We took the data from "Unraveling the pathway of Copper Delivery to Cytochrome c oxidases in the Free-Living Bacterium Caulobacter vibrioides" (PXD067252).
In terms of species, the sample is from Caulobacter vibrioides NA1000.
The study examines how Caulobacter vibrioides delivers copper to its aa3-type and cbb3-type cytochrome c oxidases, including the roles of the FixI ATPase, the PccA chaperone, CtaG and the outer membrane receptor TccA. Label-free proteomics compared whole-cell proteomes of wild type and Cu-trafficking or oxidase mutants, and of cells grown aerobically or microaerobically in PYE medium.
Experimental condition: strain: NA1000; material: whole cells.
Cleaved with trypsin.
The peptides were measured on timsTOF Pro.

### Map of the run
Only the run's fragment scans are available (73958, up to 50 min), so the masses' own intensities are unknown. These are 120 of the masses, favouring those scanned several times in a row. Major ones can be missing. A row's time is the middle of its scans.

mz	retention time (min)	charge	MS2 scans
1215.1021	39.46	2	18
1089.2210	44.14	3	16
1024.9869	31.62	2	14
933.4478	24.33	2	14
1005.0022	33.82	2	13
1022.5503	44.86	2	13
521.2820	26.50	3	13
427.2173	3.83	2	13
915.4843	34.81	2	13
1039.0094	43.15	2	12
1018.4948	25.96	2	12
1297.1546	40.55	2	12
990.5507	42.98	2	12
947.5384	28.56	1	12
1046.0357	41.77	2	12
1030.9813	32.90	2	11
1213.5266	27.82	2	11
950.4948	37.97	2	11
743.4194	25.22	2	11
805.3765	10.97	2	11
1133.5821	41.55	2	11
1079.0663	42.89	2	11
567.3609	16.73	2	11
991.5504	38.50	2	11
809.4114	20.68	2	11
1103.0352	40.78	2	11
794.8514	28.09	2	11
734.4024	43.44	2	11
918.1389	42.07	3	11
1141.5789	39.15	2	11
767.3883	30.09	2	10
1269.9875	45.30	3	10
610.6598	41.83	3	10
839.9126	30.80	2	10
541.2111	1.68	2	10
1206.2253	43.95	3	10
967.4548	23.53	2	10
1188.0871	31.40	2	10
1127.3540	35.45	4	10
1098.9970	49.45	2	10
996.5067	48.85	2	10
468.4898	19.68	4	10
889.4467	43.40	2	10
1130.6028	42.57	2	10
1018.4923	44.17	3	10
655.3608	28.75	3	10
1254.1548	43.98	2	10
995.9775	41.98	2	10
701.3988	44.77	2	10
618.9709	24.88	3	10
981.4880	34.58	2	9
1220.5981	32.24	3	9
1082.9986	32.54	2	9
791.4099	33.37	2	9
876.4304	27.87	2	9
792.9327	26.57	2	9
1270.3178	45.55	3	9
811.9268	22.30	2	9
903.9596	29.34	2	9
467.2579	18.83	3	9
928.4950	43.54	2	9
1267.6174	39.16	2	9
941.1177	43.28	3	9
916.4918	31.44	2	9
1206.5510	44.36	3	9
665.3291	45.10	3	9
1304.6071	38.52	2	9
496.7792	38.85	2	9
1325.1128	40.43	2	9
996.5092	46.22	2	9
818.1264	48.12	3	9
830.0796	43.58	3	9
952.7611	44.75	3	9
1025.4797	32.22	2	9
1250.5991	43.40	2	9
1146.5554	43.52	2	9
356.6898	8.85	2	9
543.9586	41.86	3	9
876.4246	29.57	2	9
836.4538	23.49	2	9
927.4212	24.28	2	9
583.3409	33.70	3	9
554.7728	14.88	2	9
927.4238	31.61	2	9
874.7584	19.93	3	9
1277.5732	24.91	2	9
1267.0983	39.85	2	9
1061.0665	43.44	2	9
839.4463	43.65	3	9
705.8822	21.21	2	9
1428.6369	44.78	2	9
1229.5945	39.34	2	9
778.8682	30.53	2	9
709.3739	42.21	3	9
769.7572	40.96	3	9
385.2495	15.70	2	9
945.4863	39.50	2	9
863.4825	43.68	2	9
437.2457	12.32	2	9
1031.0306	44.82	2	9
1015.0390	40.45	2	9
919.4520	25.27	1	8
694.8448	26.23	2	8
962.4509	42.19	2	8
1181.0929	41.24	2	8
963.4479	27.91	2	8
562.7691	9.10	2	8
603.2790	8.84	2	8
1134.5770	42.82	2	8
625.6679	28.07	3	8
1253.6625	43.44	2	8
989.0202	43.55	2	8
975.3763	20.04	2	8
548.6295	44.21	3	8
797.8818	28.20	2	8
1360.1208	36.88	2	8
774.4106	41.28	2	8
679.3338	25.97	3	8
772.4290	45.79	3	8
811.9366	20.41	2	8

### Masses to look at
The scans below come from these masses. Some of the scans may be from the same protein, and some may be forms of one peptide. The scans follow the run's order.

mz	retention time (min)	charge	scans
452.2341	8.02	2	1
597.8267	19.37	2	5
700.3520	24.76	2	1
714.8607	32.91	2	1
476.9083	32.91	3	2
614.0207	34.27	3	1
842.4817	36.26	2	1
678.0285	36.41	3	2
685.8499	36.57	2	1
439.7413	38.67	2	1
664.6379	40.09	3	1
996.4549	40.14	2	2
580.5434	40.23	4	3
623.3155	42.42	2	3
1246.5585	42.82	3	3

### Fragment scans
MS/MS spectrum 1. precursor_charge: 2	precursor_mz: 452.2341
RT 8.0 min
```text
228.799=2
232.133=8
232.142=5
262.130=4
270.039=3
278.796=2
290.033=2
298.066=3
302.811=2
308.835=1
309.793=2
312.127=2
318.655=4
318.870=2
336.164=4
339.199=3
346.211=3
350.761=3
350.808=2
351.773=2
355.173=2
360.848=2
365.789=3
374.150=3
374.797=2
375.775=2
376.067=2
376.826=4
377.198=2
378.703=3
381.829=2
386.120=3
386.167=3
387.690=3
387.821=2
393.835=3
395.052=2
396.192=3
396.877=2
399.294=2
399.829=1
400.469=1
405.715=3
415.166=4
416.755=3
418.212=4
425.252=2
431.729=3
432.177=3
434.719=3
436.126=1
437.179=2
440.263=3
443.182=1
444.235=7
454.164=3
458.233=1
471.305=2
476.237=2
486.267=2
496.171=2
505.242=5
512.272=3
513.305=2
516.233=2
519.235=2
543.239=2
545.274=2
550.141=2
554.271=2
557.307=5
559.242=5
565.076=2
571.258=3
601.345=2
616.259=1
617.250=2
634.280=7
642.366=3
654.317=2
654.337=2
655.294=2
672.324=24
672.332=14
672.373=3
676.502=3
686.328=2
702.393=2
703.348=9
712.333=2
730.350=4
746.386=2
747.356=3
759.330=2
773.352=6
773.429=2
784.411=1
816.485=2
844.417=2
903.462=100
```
Labelled peaks: {"232.142": "y(2) +GR", "418.212": "y(4) +AD", "505.242": "y(5) +S", "634.280": "y(6) +E", "486.267": "b(4)", "557.307": "b(5) +A", "672.332": "b(6) +D", "616.259": "y(6)-H2O", "617.250": "y(6)-NH3", "773.352": "y(7)-NH3", "654.317": "b(6)-H2O", "655.294": "b(6)-NH3", "712.333": "b(7)-NH3", "903.462": "precursor"}
Potential peptides:
#1 LRESADGR [90%]
Protein: Localization factor PodJL (podJ, B8GXA0)

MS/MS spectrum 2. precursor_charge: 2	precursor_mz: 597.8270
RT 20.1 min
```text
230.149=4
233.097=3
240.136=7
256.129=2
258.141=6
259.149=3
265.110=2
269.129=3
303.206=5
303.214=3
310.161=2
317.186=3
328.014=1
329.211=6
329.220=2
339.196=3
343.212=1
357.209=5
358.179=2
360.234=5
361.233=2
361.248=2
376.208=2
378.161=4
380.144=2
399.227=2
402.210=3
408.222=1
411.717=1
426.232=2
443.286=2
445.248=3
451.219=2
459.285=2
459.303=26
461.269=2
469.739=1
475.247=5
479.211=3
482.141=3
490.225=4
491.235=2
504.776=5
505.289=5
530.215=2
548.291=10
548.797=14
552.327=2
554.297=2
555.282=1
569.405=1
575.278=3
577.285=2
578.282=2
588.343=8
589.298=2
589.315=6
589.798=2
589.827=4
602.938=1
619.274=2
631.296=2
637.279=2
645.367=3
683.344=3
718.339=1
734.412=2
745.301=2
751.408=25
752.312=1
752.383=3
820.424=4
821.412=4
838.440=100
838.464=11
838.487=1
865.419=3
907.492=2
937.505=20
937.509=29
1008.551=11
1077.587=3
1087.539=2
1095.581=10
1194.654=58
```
Labelled peaks: {"303.214": "y(2) +KR", "360.234": "y(3) +G", "459.303": "y(4) +V", "588.343": "y(5) +E", "751.408": "y(6) +Y", "376.208": "y(6)++", "838.440": "y(7) +S", "937.509": "y(8) +V", "1008.551": "y(9) +A", "504.776": "y(9)++", "1095.581": "y(10) +S", "548.291": "y(10)++", "258.141": "b(3) +VSA", "357.209": "b(4) +V", "343.212": "y(3)-NH3", "820.424": "y(7)-H2O", "821.412": "y(7)-NH3", "240.136": "b(3)-H2O", "426.232": "b(5)-H2O", "589.298": "b(6)-H2O", "718.339": "b(7)-H2O", "230.149": "a(3)", "329.220": "a(4)", "589.315": "precursor-NH3++", "380.144": "SYE internal", "479.211": "VSYE internal"}
Potential peptides:
#1 VSAVSYEVGKR [99%]
Protein: NADH-quinone oxidoreductase chain L (nuoL, A0A0H3C8S0)

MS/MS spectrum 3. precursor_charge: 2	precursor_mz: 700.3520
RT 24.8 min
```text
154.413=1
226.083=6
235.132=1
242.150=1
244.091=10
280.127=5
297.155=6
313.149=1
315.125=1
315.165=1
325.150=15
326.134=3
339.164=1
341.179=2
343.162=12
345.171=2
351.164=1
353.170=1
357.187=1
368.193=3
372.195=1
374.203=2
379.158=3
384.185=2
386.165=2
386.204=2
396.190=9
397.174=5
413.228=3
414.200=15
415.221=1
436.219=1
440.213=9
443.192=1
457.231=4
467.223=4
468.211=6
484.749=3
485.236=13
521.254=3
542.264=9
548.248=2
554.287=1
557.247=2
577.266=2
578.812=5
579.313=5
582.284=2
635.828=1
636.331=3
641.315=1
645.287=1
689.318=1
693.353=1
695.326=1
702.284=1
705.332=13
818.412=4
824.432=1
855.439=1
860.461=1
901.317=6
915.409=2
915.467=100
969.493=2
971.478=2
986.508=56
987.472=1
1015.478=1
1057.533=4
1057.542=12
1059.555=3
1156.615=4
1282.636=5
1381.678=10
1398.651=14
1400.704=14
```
Labelled peaks: {"413.228": "y(3) +HTR", "542.264": "y(4) +E", "705.332": "y(5) +Y", "818.412": "y(6) +L", "915.467": "y(7) +P", "986.508": "y(8) +A", "1057.542": "y(9) +A", "1156.615": "y(10) +V", "578.812": "y(10)++", "635.828": "y(11)++ +N", "244.091": "b(2) +EN", "343.162": "b(3) +V", "414.200": "b(4) +A", "485.236": "b(5) +A", "582.284": "b(6) +P", "987.472": "b(9) +LYE", "969.493": "y(8)-NH3", "484.749": "y(8)-H2O++", "226.083": "b(2)-H2O", "325.150": "b(3)-H2O", "326.134": "b(3)-NH3", "396.190": "b(4)-H2O", "397.174": "b(4)-NH3", "467.223": "b(5)-H2O", "468.211": "b(5)-NH3", "315.165": "a(3)", "386.204": "a(4)", "242.150": "VAA internal", "579.313": "y(10)++ iso1"}
Potential peptides:
#1 ENVAAPLYEHTR [99%]
Protein: ABC transporter ATP-binding protein (CCNA_02404, A0A0H3C8Z9)

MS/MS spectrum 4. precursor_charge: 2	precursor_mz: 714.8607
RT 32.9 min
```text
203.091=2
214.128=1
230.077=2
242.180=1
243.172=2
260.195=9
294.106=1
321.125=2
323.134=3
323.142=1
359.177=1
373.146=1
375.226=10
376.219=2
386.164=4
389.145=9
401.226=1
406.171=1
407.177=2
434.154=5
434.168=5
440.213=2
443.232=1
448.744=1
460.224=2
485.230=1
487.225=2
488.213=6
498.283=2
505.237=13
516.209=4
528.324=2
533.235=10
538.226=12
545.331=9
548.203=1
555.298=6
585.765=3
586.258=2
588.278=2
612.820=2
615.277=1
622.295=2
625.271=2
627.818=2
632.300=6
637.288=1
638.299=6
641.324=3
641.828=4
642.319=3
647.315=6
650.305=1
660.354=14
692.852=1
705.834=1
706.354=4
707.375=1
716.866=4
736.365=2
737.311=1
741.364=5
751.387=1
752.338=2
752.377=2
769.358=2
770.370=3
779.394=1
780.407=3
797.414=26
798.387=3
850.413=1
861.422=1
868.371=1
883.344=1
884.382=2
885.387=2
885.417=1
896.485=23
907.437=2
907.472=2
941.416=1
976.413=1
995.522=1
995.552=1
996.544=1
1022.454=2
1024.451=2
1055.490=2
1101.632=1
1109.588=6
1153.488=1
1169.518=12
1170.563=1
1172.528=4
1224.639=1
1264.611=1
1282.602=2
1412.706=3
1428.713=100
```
Labelled peaks: {"260.195": "y(2) +LK", "375.226": "y(3) +D", "545.331": "y(5) +GL", "660.354": "y(6) +D", "797.414": "y(7) +H", "896.485": "y(8) +V", "448.744": "y(8)++", "995.552": "y(9) +V", "498.283": "y(9)++", "1109.588": "y(10) +N", "555.298": "y(10)++", "1224.639": "y(11) +D", "612.820": "y(11)++", "641.324": "y(12)++ +G", "434.168": "b(4)", "533.235": "b(5) +V", "632.300": "b(6) +V", "769.358": "b(7) +H", "884.382": "b(8) +D", "941.416": "b(9) +G", "1169.518": "b(11) +LD", "1282.602": "b(12) +L", "243.172": "y(2)-NH3", "779.394": "y(7)-H2O", "516.209": "b(5)-NH3", "615.277": "b(6)-NH3", "752.338": "b(7)-NH3", "1264.611": "b(12)-H2O", "406.171": "a(4)", "505.237": "a(5)", "741.364": "a(7)", "706.354": "precursor-NH3++", "1428.713": "precursor", "386.164": "GDNV internal", "641.828": "y(12)++ iso1"}
Potential peptides:
#1 FGDNVVHDGLDLK [99%]
Protein: ABC transporter ATP-binding protein (CCNA_02404, A0A0H3C8Z9)

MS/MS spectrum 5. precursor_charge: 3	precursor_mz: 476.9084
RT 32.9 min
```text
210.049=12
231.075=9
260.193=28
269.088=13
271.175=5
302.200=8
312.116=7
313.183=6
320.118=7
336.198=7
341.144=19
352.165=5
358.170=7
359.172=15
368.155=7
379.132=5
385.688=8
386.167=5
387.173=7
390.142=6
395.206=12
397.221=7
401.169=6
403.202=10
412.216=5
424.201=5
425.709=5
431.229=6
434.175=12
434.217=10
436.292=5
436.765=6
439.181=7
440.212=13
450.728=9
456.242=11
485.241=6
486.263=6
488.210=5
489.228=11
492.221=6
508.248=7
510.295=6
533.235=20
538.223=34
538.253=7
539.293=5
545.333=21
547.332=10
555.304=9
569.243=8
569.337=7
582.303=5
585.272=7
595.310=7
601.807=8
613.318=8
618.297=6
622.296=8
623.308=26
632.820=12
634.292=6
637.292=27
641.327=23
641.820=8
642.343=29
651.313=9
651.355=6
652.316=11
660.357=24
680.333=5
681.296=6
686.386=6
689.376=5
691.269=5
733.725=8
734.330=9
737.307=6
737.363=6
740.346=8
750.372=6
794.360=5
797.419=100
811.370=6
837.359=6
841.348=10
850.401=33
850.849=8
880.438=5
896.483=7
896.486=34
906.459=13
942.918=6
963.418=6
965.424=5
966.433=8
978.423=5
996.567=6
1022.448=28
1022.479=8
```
Same neutral mass as scan 4, in a different charge state and at about the same time. The peaks in common include scan 4's b(5), y(2), y(5), y(6), y(7), y(8), y(10)++ and y(12)++.
Labelled peaks: {"260.193": "y(2) +LK", "545.333": "y(5) +GLD", "660.357": "y(6) +D", "797.419": "y(7) +H", "896.483": "y(8) +V", "555.304": "y(10)++ +NV", "641.327": "y(12)++ +GD", "320.118": "b(3) +FGD", "434.175": "b(4) +N", "533.235": "b(5) +V", "585.272": "b(11)++", "642.343": "y(6)-H2O", "632.820": "y(12)-NH3++", "352.165": "VHD internal", "386.167": "GDNV internal", "401.169": "DGLD internal"}
Potential peptides:
#1 FGDNVVHDGLDLK [99%]
Protein: ABC transporter ATP-binding protein (CCNA_02404, A0A0H3C8Z9)

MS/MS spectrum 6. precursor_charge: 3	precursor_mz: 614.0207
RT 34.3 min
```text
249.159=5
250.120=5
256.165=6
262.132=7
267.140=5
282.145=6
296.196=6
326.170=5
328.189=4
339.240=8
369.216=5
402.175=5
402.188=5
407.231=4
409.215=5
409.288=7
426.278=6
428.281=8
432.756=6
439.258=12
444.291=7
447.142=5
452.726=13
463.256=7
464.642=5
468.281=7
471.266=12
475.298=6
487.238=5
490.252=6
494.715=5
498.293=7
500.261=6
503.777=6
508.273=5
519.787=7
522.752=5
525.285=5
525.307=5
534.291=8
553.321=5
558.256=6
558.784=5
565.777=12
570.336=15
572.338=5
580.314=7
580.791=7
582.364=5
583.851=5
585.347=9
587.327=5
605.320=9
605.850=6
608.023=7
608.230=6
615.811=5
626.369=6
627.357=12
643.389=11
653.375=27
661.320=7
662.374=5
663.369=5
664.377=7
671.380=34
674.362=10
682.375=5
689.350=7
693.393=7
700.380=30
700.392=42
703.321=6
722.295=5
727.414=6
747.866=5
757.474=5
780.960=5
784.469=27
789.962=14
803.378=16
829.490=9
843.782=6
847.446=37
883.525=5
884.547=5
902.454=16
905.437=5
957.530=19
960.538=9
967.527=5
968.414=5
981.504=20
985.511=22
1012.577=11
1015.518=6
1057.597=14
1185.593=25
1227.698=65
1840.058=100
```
Labelled peaks: {"490.252": "y(4)", "700.392": "y(6) +PL", "957.530": "y(8) +EK", "585.347": "y(10)++ +LV", "471.266": "b(5)", "570.336": "b(6) +V", "671.380": "b(7) +T", "784.469": "b(8) +L", "883.525": "b(9) +V", "1012.577": "b(10) +E", "789.962": "b(15)++", "682.375": "y(6)-H2O", "519.787": "y(9)-H2O++", "627.357": "y(11)-NH3++", "653.375": "b(7)-H2O", "780.960": "b(15)-H2O++", "643.389": "a(7)", "608.023": "precursor-H2O+++", "1840.058": "precursor", "339.240": "KPL internal", "439.258": "PLLD internal", "468.281": "EKPL internal"}
Potential peptides:
#1 RGVTGVTLVEKPLLDDK [99%]
Protein: Hypoxia negative feedback regulator FixT (fixT, A0A0H3C7T7)

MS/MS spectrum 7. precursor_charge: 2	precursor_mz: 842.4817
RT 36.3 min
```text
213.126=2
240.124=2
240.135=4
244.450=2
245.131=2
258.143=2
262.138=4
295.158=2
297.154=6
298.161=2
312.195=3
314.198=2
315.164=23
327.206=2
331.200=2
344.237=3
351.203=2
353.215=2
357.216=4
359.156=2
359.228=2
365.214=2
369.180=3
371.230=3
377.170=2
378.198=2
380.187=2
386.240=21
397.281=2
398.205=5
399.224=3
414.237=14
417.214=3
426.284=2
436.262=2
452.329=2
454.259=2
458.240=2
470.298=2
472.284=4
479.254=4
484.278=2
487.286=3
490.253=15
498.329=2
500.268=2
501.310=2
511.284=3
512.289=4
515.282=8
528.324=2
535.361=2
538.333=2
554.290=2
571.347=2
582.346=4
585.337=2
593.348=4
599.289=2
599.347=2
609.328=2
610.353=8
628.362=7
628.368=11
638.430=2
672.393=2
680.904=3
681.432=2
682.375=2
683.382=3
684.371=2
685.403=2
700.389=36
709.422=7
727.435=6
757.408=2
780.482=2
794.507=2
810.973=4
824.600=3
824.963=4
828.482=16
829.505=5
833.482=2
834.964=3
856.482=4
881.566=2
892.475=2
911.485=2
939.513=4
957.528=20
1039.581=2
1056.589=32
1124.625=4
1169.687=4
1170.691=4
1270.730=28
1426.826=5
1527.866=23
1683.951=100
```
Compared with scan 6, the neutral mass is about 156.09 Da lighter. Shared peaks include that scan's y(4), y(6), y(8) and y(10)++. Shifted by that mass: that scan's b(6) to 414.237 (b(5) here), b(7) to 515.282 (b(6) here), b(8) to 628.368 (b(7) here), b(9) to 727.435 (b(8) here), b(10) to 856.482 (b(9) here).
Labelled peaks: {"262.138": "y(2) +DK", "377.170": "y(3) +D", "490.253": "y(4) +L", "700.389": "y(6) +PL", "828.482": "y(7) +K", "957.528": "y(8) +E", "1056.589": "y(9) +V", "1169.687": "y(10) +L", "585.337": "y(10)++", "1270.730": "y(11) +T", "685.403": "y(12)++ +V", "1426.826": "y(13) +G", "1527.866": "y(14) +T", "258.143": "b(3) +GVT", "315.164": "b(4) +G", "414.237": "b(5) +V", "515.282": "b(6) +T", "628.368": "b(7) +L", "727.435": "b(8) +V", "856.482": "b(9) +E", "359.156": "y(3)-H2O", "682.375": "y(6)-H2O", "939.513": "y(8)-H2O", "1039.581": "y(9)-NH3", "240.135": "b(3)-H2O", "297.154": "b(4)-H2O", "610.353": "b(7)-H2O", "709.422": "b(8)-H2O", "484.278": "b(10)-NH3++", "386.240": "a(5)", "487.286": "a(6)", "833.482": "precursor-H2O++", "1683.951": "precursor", "357.216": "VEK internal", "371.230": "GVTL internal", "470.298": "LVEK internal", "1170.691": "y(10) iso1"}
Potential peptides:
#1 GVTGVTLVEKPLLDDK [99%]
Protein: Hypoxia negative feedback regulator FixT (fixT, A0A0H3C7T7)

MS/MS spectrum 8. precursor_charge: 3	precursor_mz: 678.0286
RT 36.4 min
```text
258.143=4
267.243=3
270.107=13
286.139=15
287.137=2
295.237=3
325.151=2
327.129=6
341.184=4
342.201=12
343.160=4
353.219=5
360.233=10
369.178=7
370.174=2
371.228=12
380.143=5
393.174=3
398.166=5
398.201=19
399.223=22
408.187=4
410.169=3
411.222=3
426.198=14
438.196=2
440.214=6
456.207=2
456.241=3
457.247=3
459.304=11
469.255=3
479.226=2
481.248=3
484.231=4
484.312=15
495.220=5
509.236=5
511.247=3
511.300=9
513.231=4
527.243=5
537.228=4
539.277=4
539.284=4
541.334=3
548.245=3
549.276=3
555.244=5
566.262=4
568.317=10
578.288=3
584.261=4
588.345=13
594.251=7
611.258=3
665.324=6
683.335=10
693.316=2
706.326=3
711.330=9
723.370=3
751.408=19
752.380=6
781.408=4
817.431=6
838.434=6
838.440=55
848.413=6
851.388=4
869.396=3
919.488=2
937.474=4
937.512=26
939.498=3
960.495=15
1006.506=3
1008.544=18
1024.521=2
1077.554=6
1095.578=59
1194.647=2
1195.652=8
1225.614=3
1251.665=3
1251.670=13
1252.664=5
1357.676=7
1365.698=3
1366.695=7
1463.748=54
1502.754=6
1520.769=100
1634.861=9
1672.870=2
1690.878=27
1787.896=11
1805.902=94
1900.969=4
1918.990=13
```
Against scan 2, this peptide measures about 837.42 Da heavier. Shared peaks include scan 2's y(3), y(4), y(5), y(6), y(7) and y(9). Moved by the same mass: scan 2's b(3) to 1095.578 (b(12) here), b(4) to 1194.647 (b(13) here).
Labelled peaks: {"360.233": "y(3) +GKR", "459.304": "y(4) +V", "588.345": "y(5) +E", "751.408": "y(6) +Y", "838.440": "y(7) +S", "469.255": "y(8)++ +V", "1008.544": "y(9) +A", "1251.670": "y(12) +GVS", "1366.695": "y(13) +D", "1463.748": "y(14) +P", "1520.769": "y(15) +G", "817.431": "y(16)++ +L", "1690.878": "y(17) +G", "1805.902": "y(18) +D", "1918.990": "y(19) +I", "342.201": "b(3) +IID", "399.223": "b(4) +G", "781.408": "b(8)", "838.434": "b(9) +G", "1024.521": "b(11) +VS", "1095.578": "b(12) +A", "1194.647": "b(13) +V", "539.284": "y(10)-H2O++", "723.370": "y(14)-H2O++", "1502.754": "y(15)-H2O", "752.380": "y(15)-NH3++", "1787.896": "y(18)-H2O", "1900.969": "y(19)-H2O", "919.488": "b(10)-H2O", "1077.554": "b(12)-H2O", "371.228": "a(4)", "258.143": "VSA internal", "270.107": "GPD internal", "286.139": "IDG internal", "327.129": "GPDG internal", "343.160": "DGLG internal", "369.178": "PDGV internal", "380.143": "SYE internal", "456.207": "PDGVS internal", "527.243": "PDGVSA internal", "1252.664": "y(12) iso1"}
Potential peptides:
#1 IIDGLGPDGVSAVSYEVGKR [99%]
Protein: NADH-quinone oxidoreductase chain L (nuoL, A0A0H3C8S0)

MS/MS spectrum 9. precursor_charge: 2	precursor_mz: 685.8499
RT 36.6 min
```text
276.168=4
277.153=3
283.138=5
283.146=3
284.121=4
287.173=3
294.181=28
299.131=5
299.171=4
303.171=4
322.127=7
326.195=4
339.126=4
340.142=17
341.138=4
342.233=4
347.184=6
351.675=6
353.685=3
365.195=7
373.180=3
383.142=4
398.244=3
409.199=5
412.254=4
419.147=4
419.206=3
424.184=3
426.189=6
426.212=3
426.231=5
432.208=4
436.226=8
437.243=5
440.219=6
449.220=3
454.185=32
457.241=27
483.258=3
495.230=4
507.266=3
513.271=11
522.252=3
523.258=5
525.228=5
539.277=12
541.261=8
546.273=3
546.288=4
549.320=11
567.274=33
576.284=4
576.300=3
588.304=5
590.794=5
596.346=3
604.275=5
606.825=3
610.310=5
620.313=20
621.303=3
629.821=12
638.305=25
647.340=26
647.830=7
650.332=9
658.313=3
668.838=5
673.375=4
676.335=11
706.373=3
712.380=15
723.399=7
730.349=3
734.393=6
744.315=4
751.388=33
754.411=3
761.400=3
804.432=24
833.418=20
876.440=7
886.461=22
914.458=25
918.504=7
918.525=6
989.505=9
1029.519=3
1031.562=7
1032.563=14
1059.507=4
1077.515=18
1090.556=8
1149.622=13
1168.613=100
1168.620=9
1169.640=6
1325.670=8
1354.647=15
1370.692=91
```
Labelled peaks: {"294.181": "y(2) +FK", "457.241": "y(3) +Y", "620.313": "y(4) +Y", "804.432": "y(6) +AL", "1031.562": "y(8) +NL", "1168.613": "y(9) +H", "650.332": "y(10)++ +M", "340.142": "b(3) +AMH", "454.185": "b(4) +N", "567.274": "b(5) +L", "638.305": "b(6) +A", "751.388": "b(7) +L", "914.458": "b(8) +Y", "1077.515": "b(9) +Y", "276.168": "y(2)-H2O", "277.153": "y(2)-NH3", "440.219": "y(3)-NH3", "576.300": "y(9)-NH3++", "322.127": "b(3)-H2O", "449.220": "b(8)-NH3++", "1059.507": "b(9)-H2O", "604.275": "b(10)-NH3++", "426.189": "a(4)", "539.277": "a(5)", "610.310": "a(6)", "723.399": "a(7)", "886.461": "a(8)", "1370.692": "precursor", "299.171": "NLA internal", "365.195": "HNL internal", "412.254": "NLAL internal"}
Potential peptides:
#1 AMHNLALYYFK [99%]
Protein: Localization factor PodJL (podJ, B8GXA0)

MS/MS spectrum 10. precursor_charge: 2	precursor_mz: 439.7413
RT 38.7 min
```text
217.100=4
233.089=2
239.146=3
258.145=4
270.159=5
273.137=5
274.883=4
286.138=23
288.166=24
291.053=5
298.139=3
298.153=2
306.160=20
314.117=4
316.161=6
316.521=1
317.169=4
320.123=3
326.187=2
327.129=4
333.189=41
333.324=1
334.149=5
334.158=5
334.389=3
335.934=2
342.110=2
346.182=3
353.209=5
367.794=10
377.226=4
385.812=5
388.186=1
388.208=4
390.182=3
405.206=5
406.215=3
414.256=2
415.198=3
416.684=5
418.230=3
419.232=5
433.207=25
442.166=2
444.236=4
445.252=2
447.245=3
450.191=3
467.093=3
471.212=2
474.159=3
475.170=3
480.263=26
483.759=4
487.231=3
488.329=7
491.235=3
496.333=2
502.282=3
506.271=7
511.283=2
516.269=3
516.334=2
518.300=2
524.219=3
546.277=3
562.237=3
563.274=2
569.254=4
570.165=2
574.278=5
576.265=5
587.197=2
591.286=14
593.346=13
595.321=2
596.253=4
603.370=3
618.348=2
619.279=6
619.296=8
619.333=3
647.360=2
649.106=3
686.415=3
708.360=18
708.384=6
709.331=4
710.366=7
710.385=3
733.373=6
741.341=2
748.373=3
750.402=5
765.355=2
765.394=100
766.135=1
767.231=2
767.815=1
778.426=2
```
Labelled peaks: {"333.189": "y(2) +WK", "480.263": "y(3) +F", "593.346": "y(4) +L", "708.360": "y(5) +D", "765.394": "y(6) +G", "286.138": "b(3) +LGD", "316.161": "y(2)-NH3", "346.182": "y(5)-NH3++", "748.373": "y(6)-NH3", "258.145": "a(3)", "433.207": "GDLF internal"}
Potential peptides:
#1 LGDLFWK [95%]
Protein: NADH-quinone oxidoreductase chain L (nuoL, A0A0H3C8S0)

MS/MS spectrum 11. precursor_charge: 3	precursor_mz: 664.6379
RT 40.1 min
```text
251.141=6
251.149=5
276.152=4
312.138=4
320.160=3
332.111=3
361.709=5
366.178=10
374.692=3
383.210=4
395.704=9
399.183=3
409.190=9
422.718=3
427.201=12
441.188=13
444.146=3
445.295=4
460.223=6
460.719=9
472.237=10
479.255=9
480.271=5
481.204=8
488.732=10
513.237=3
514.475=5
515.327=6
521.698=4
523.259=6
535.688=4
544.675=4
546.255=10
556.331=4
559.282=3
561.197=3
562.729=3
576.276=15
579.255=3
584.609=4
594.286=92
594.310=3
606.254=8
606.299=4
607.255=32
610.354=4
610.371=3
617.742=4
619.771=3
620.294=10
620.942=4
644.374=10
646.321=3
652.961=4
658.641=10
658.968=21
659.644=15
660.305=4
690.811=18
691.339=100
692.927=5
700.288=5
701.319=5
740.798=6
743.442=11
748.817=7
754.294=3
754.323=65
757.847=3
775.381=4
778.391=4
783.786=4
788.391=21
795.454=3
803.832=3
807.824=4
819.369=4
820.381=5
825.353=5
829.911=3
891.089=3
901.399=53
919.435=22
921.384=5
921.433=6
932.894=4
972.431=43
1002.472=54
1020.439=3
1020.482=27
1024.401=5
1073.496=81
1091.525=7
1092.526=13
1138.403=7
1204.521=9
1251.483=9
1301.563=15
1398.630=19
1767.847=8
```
Labelled peaks: {"276.152": "y(2) +EK", "607.255": "y(5) +EDS", "754.323": "y(6) +F", "901.399": "y(7) +F", "972.431": "y(8) +A", "1073.496": "y(9) +T", "1204.521": "y(10) +M", "1301.563": "y(11) +P", "1398.630": "y(12) +P", "251.149": "b(2) +LH", "366.178": "b(3) +D", "479.255": "b(4) +I", "594.286": "b(5) +D", "691.339": "b(6) +P", "788.391": "b(7) +P", "919.435": "b(8) +M", "460.223": "b(8)++", "1020.482": "b(9) +T", "1091.525": "b(10) +A", "546.255": "b(10)++", "757.847": "b(13)++ +FFE", "690.811": "y(12)-H2O++", "748.817": "y(13)-NH3++", "576.276": "b(5)-H2O", "1002.472": "b(9)-H2O", "658.641": "precursor-H2O+++", "658.968": "precursor-NH3+++", "320.160": "TAF internal", "427.201": "PPMT internal", "481.204": "HDID internal"}
Potential peptides:
#1 LHDIDPPMTAFFEDSEK [99%]
Protein: Pyrimidine 5'-nucleotidase family protein (CCNA_00284, A0A0H3C5K2)

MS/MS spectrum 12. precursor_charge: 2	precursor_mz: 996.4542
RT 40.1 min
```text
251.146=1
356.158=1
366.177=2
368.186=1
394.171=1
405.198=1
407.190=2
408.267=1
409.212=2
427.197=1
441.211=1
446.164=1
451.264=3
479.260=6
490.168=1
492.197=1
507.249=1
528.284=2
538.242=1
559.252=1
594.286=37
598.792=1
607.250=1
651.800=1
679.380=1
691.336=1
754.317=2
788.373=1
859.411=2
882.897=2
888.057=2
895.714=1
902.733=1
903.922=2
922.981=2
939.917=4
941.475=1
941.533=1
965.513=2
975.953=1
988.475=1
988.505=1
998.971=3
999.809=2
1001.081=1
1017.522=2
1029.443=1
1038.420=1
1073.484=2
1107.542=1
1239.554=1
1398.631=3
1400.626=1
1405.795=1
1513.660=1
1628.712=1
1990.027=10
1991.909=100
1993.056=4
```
The same neutral mass as scan 11, at another charge and at about the same time. Recurring here: scan 11's b(3), b(4), b(5), b(6), y(5), y(6), y(9) and y(12).
Labelled peaks: {"607.250": "y(5)", "754.317": "y(6) +F", "1073.484": "y(9) +TAF", "1398.631": "y(12) +PPM", "1513.660": "y(13) +D", "939.917": "y(16)++ +HDI", "251.146": "b(2) +LH", "366.177": "b(3) +D", "479.260": "b(4) +I", "594.286": "b(5) +D", "691.336": "b(6) +P", "451.264": "a(4)", "1991.909": "precursor", "427.197": "PPMT internal"}
Potential peptides:
#1 LHDIDPPMTAFFEDSEK [99%]
Protein: Pyrimidine 5'-nucleotidase family protein (CCNA_00284, A0A0H3C5K2)

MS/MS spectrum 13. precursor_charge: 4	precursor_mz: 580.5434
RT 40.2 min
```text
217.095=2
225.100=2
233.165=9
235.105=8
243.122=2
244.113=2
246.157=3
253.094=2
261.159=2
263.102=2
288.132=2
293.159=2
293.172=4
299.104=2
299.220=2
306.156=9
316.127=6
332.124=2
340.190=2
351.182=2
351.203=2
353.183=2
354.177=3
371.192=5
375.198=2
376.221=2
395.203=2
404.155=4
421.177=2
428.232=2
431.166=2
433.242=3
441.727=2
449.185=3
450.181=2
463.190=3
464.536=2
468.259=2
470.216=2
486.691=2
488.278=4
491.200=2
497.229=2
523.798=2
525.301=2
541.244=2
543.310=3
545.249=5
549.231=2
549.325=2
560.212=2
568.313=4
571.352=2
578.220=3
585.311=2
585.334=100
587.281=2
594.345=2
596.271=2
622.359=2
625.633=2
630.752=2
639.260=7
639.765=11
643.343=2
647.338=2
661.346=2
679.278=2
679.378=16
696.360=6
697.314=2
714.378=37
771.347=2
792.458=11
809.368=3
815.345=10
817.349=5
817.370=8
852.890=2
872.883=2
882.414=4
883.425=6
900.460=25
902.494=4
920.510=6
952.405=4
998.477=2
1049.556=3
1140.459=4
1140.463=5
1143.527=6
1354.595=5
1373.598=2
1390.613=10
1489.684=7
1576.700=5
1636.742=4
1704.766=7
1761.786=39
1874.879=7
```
Labelled peaks: {"306.156": "y(2) +MR", "815.345": "y(6)", "952.405": "y(7) +H", "1140.463": "y(9) +GM", "639.260": "y(10)++ +H", "1390.613": "y(11) +I", "1489.684": "y(12) +V", "497.229": "y(12)+++", "1576.700": "y(13) +S", "817.370": "y(14)++ +G", "545.249": "y(14)+++", "1704.766": "y(15) +A", "852.890": "y(15)++", "1761.786": "y(16) +G", "1874.879": "y(17) +L", "625.633": "y(17)+++", "404.155": "y(3)-NH3", "630.752": "y(10)-NH3++", "1373.598": "y(11)-NH3", "872.883": "y(16)-NH3++", "998.477": "b(19)-H2O++", "463.190": "HGMH internal"}
Potential peptides:
#1 ALLFLGAGSVIHGMHHEQDMR [99%]
Protein: NADH-quinone oxidoreductase chain L (nuoL, A0A0H3C8S0)

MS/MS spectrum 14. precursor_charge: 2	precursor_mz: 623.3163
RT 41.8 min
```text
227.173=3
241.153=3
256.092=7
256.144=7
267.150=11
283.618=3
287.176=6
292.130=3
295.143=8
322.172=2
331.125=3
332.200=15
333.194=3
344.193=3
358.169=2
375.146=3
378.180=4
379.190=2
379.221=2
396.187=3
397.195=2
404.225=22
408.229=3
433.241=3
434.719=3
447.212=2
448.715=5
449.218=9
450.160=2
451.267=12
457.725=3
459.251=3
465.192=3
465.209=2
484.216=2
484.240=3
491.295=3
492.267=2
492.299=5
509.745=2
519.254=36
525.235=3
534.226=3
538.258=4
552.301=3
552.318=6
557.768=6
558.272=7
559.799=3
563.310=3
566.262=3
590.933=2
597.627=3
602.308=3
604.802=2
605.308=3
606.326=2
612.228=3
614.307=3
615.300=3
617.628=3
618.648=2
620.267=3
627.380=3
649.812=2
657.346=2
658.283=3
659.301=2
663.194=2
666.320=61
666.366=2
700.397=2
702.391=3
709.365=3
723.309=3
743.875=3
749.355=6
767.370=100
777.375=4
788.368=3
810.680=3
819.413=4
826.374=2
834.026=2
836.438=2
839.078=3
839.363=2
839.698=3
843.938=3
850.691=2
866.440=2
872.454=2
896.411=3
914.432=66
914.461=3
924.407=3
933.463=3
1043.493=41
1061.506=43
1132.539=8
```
Labelled peaks: {"404.225": "y(4)", "519.254": "y(5) +N[Deamidated]", "666.320": "y(6) +F", "767.370": "y(7) +T", "914.432": "y(8) +F", "457.725": "y(8)++", "1061.506": "y(9) +F", "1132.539": "y(10) +A", "332.200": "b(3) +LAF", "749.355": "y(7)-H2O", "896.411": "y(8)-H2O", "448.715": "y(8)-H2O++", "1043.493": "y(9)-H2O", "557.768": "y(10)-H2O++", "558.272": "y(10)-NH3++", "709.365": "b(6)-H2O", "614.307": "precursor-H2O++", "267.150": "FF-CO internal", "295.143": "FF internal"}
Potential peptides:
#1 LAFFTFN[Deamidated]GTAR [99%]
Protein: NADH-quinone oxidoreductase chain L (nuoL, A0A0H3C8S0)

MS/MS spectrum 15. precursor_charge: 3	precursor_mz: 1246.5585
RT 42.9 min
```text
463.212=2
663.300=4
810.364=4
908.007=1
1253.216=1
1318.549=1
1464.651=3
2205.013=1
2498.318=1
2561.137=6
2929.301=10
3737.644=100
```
Labelled peaks: {"2205.013": "y(20)", "1464.651": "y(27)++", "463.212": "b(4)", "663.300": "b(6) +AE", "810.364": "b(7) +F", "3737.644": "precursor"}
Potential peptides:
#1 SFEVAEFPAAEPEEPAFAHDDYAIADGFEPESPR [60%]
Protein: Localization factor PodJL (podJ, B8GXA0), if the peptide is right

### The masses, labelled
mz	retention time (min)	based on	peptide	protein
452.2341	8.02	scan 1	LRESADGR	podJ
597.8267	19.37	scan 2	VSAVSYEVGKR	nuoL
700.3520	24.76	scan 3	ENVAAPLYEHTR	ABC transporter ATP-binding protein (A0A0H3C8Z9)
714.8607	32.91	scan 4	FGDNVVHDGLDLK	ABC transporter ATP-binding protein (A0A0H3C8Z9)
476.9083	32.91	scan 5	FGDNVVHDGLDLK	ABC transporter ATP-binding protein (A0A0H3C8Z9)
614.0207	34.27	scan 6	RGVTGVTLVEKPLLDDK	fixT
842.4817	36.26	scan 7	GVTGVTLVEKPLLDDK	fixT
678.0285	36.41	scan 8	IIDGLGPDGVSAVSYEVGKR	nuoL
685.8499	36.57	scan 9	AMHNLALYYFK	podJ
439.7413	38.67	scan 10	LGDLFWK	nuoL
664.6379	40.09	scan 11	LHDIDPPMTAFFEDSEK	Pyrimidine 5'-nucleotidase family protein (A0A0H3C5K2)
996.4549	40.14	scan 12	LHDIDPPMTAFFEDSEK	Pyrimidine 5'-nucleotidase family protein (A0A0H3C5K2)
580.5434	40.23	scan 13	ALLFLGAGSVIHGMHHEQDMR	nuoL
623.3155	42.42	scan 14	LAFFTFN[Deamidated]GTAR	nuoL
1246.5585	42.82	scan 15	SFEVAEFPAAEPEEPAFAHDDYAIADGFEPESPR (uncertain)	podJ, if the peptide is right

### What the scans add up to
- Scans 1 and 9: 2 peptides of Localization factor PodJL (podJ, B8GXA0). These scans cover residues 288-295 and 796-806 of its 974 residues. Scan 15 may belong here too.
- Scans 2, 8, 10, 13 and 14: 5 peptides of NADH-quinone oxidoreductase chain L (nuoL, A0A0H3C8S0). These scans cover residues 351-371, 450-460, 623-629 and 635-654 of its 686 residues.
- Scans 3, 4 and 5: 2 peptides of ABC transporter ATP-binding protein (CCNA_02404, A0A0H3C8Z9). These scans cover residues 30-42 and 116-127 of its 278 residues.
- Scans 6 and 7: 2 peptides of Hypoxia negative feedback regulator FixT (fixT, A0A0H3C7T7). These scans cover residues 93-109 of its 125 residues.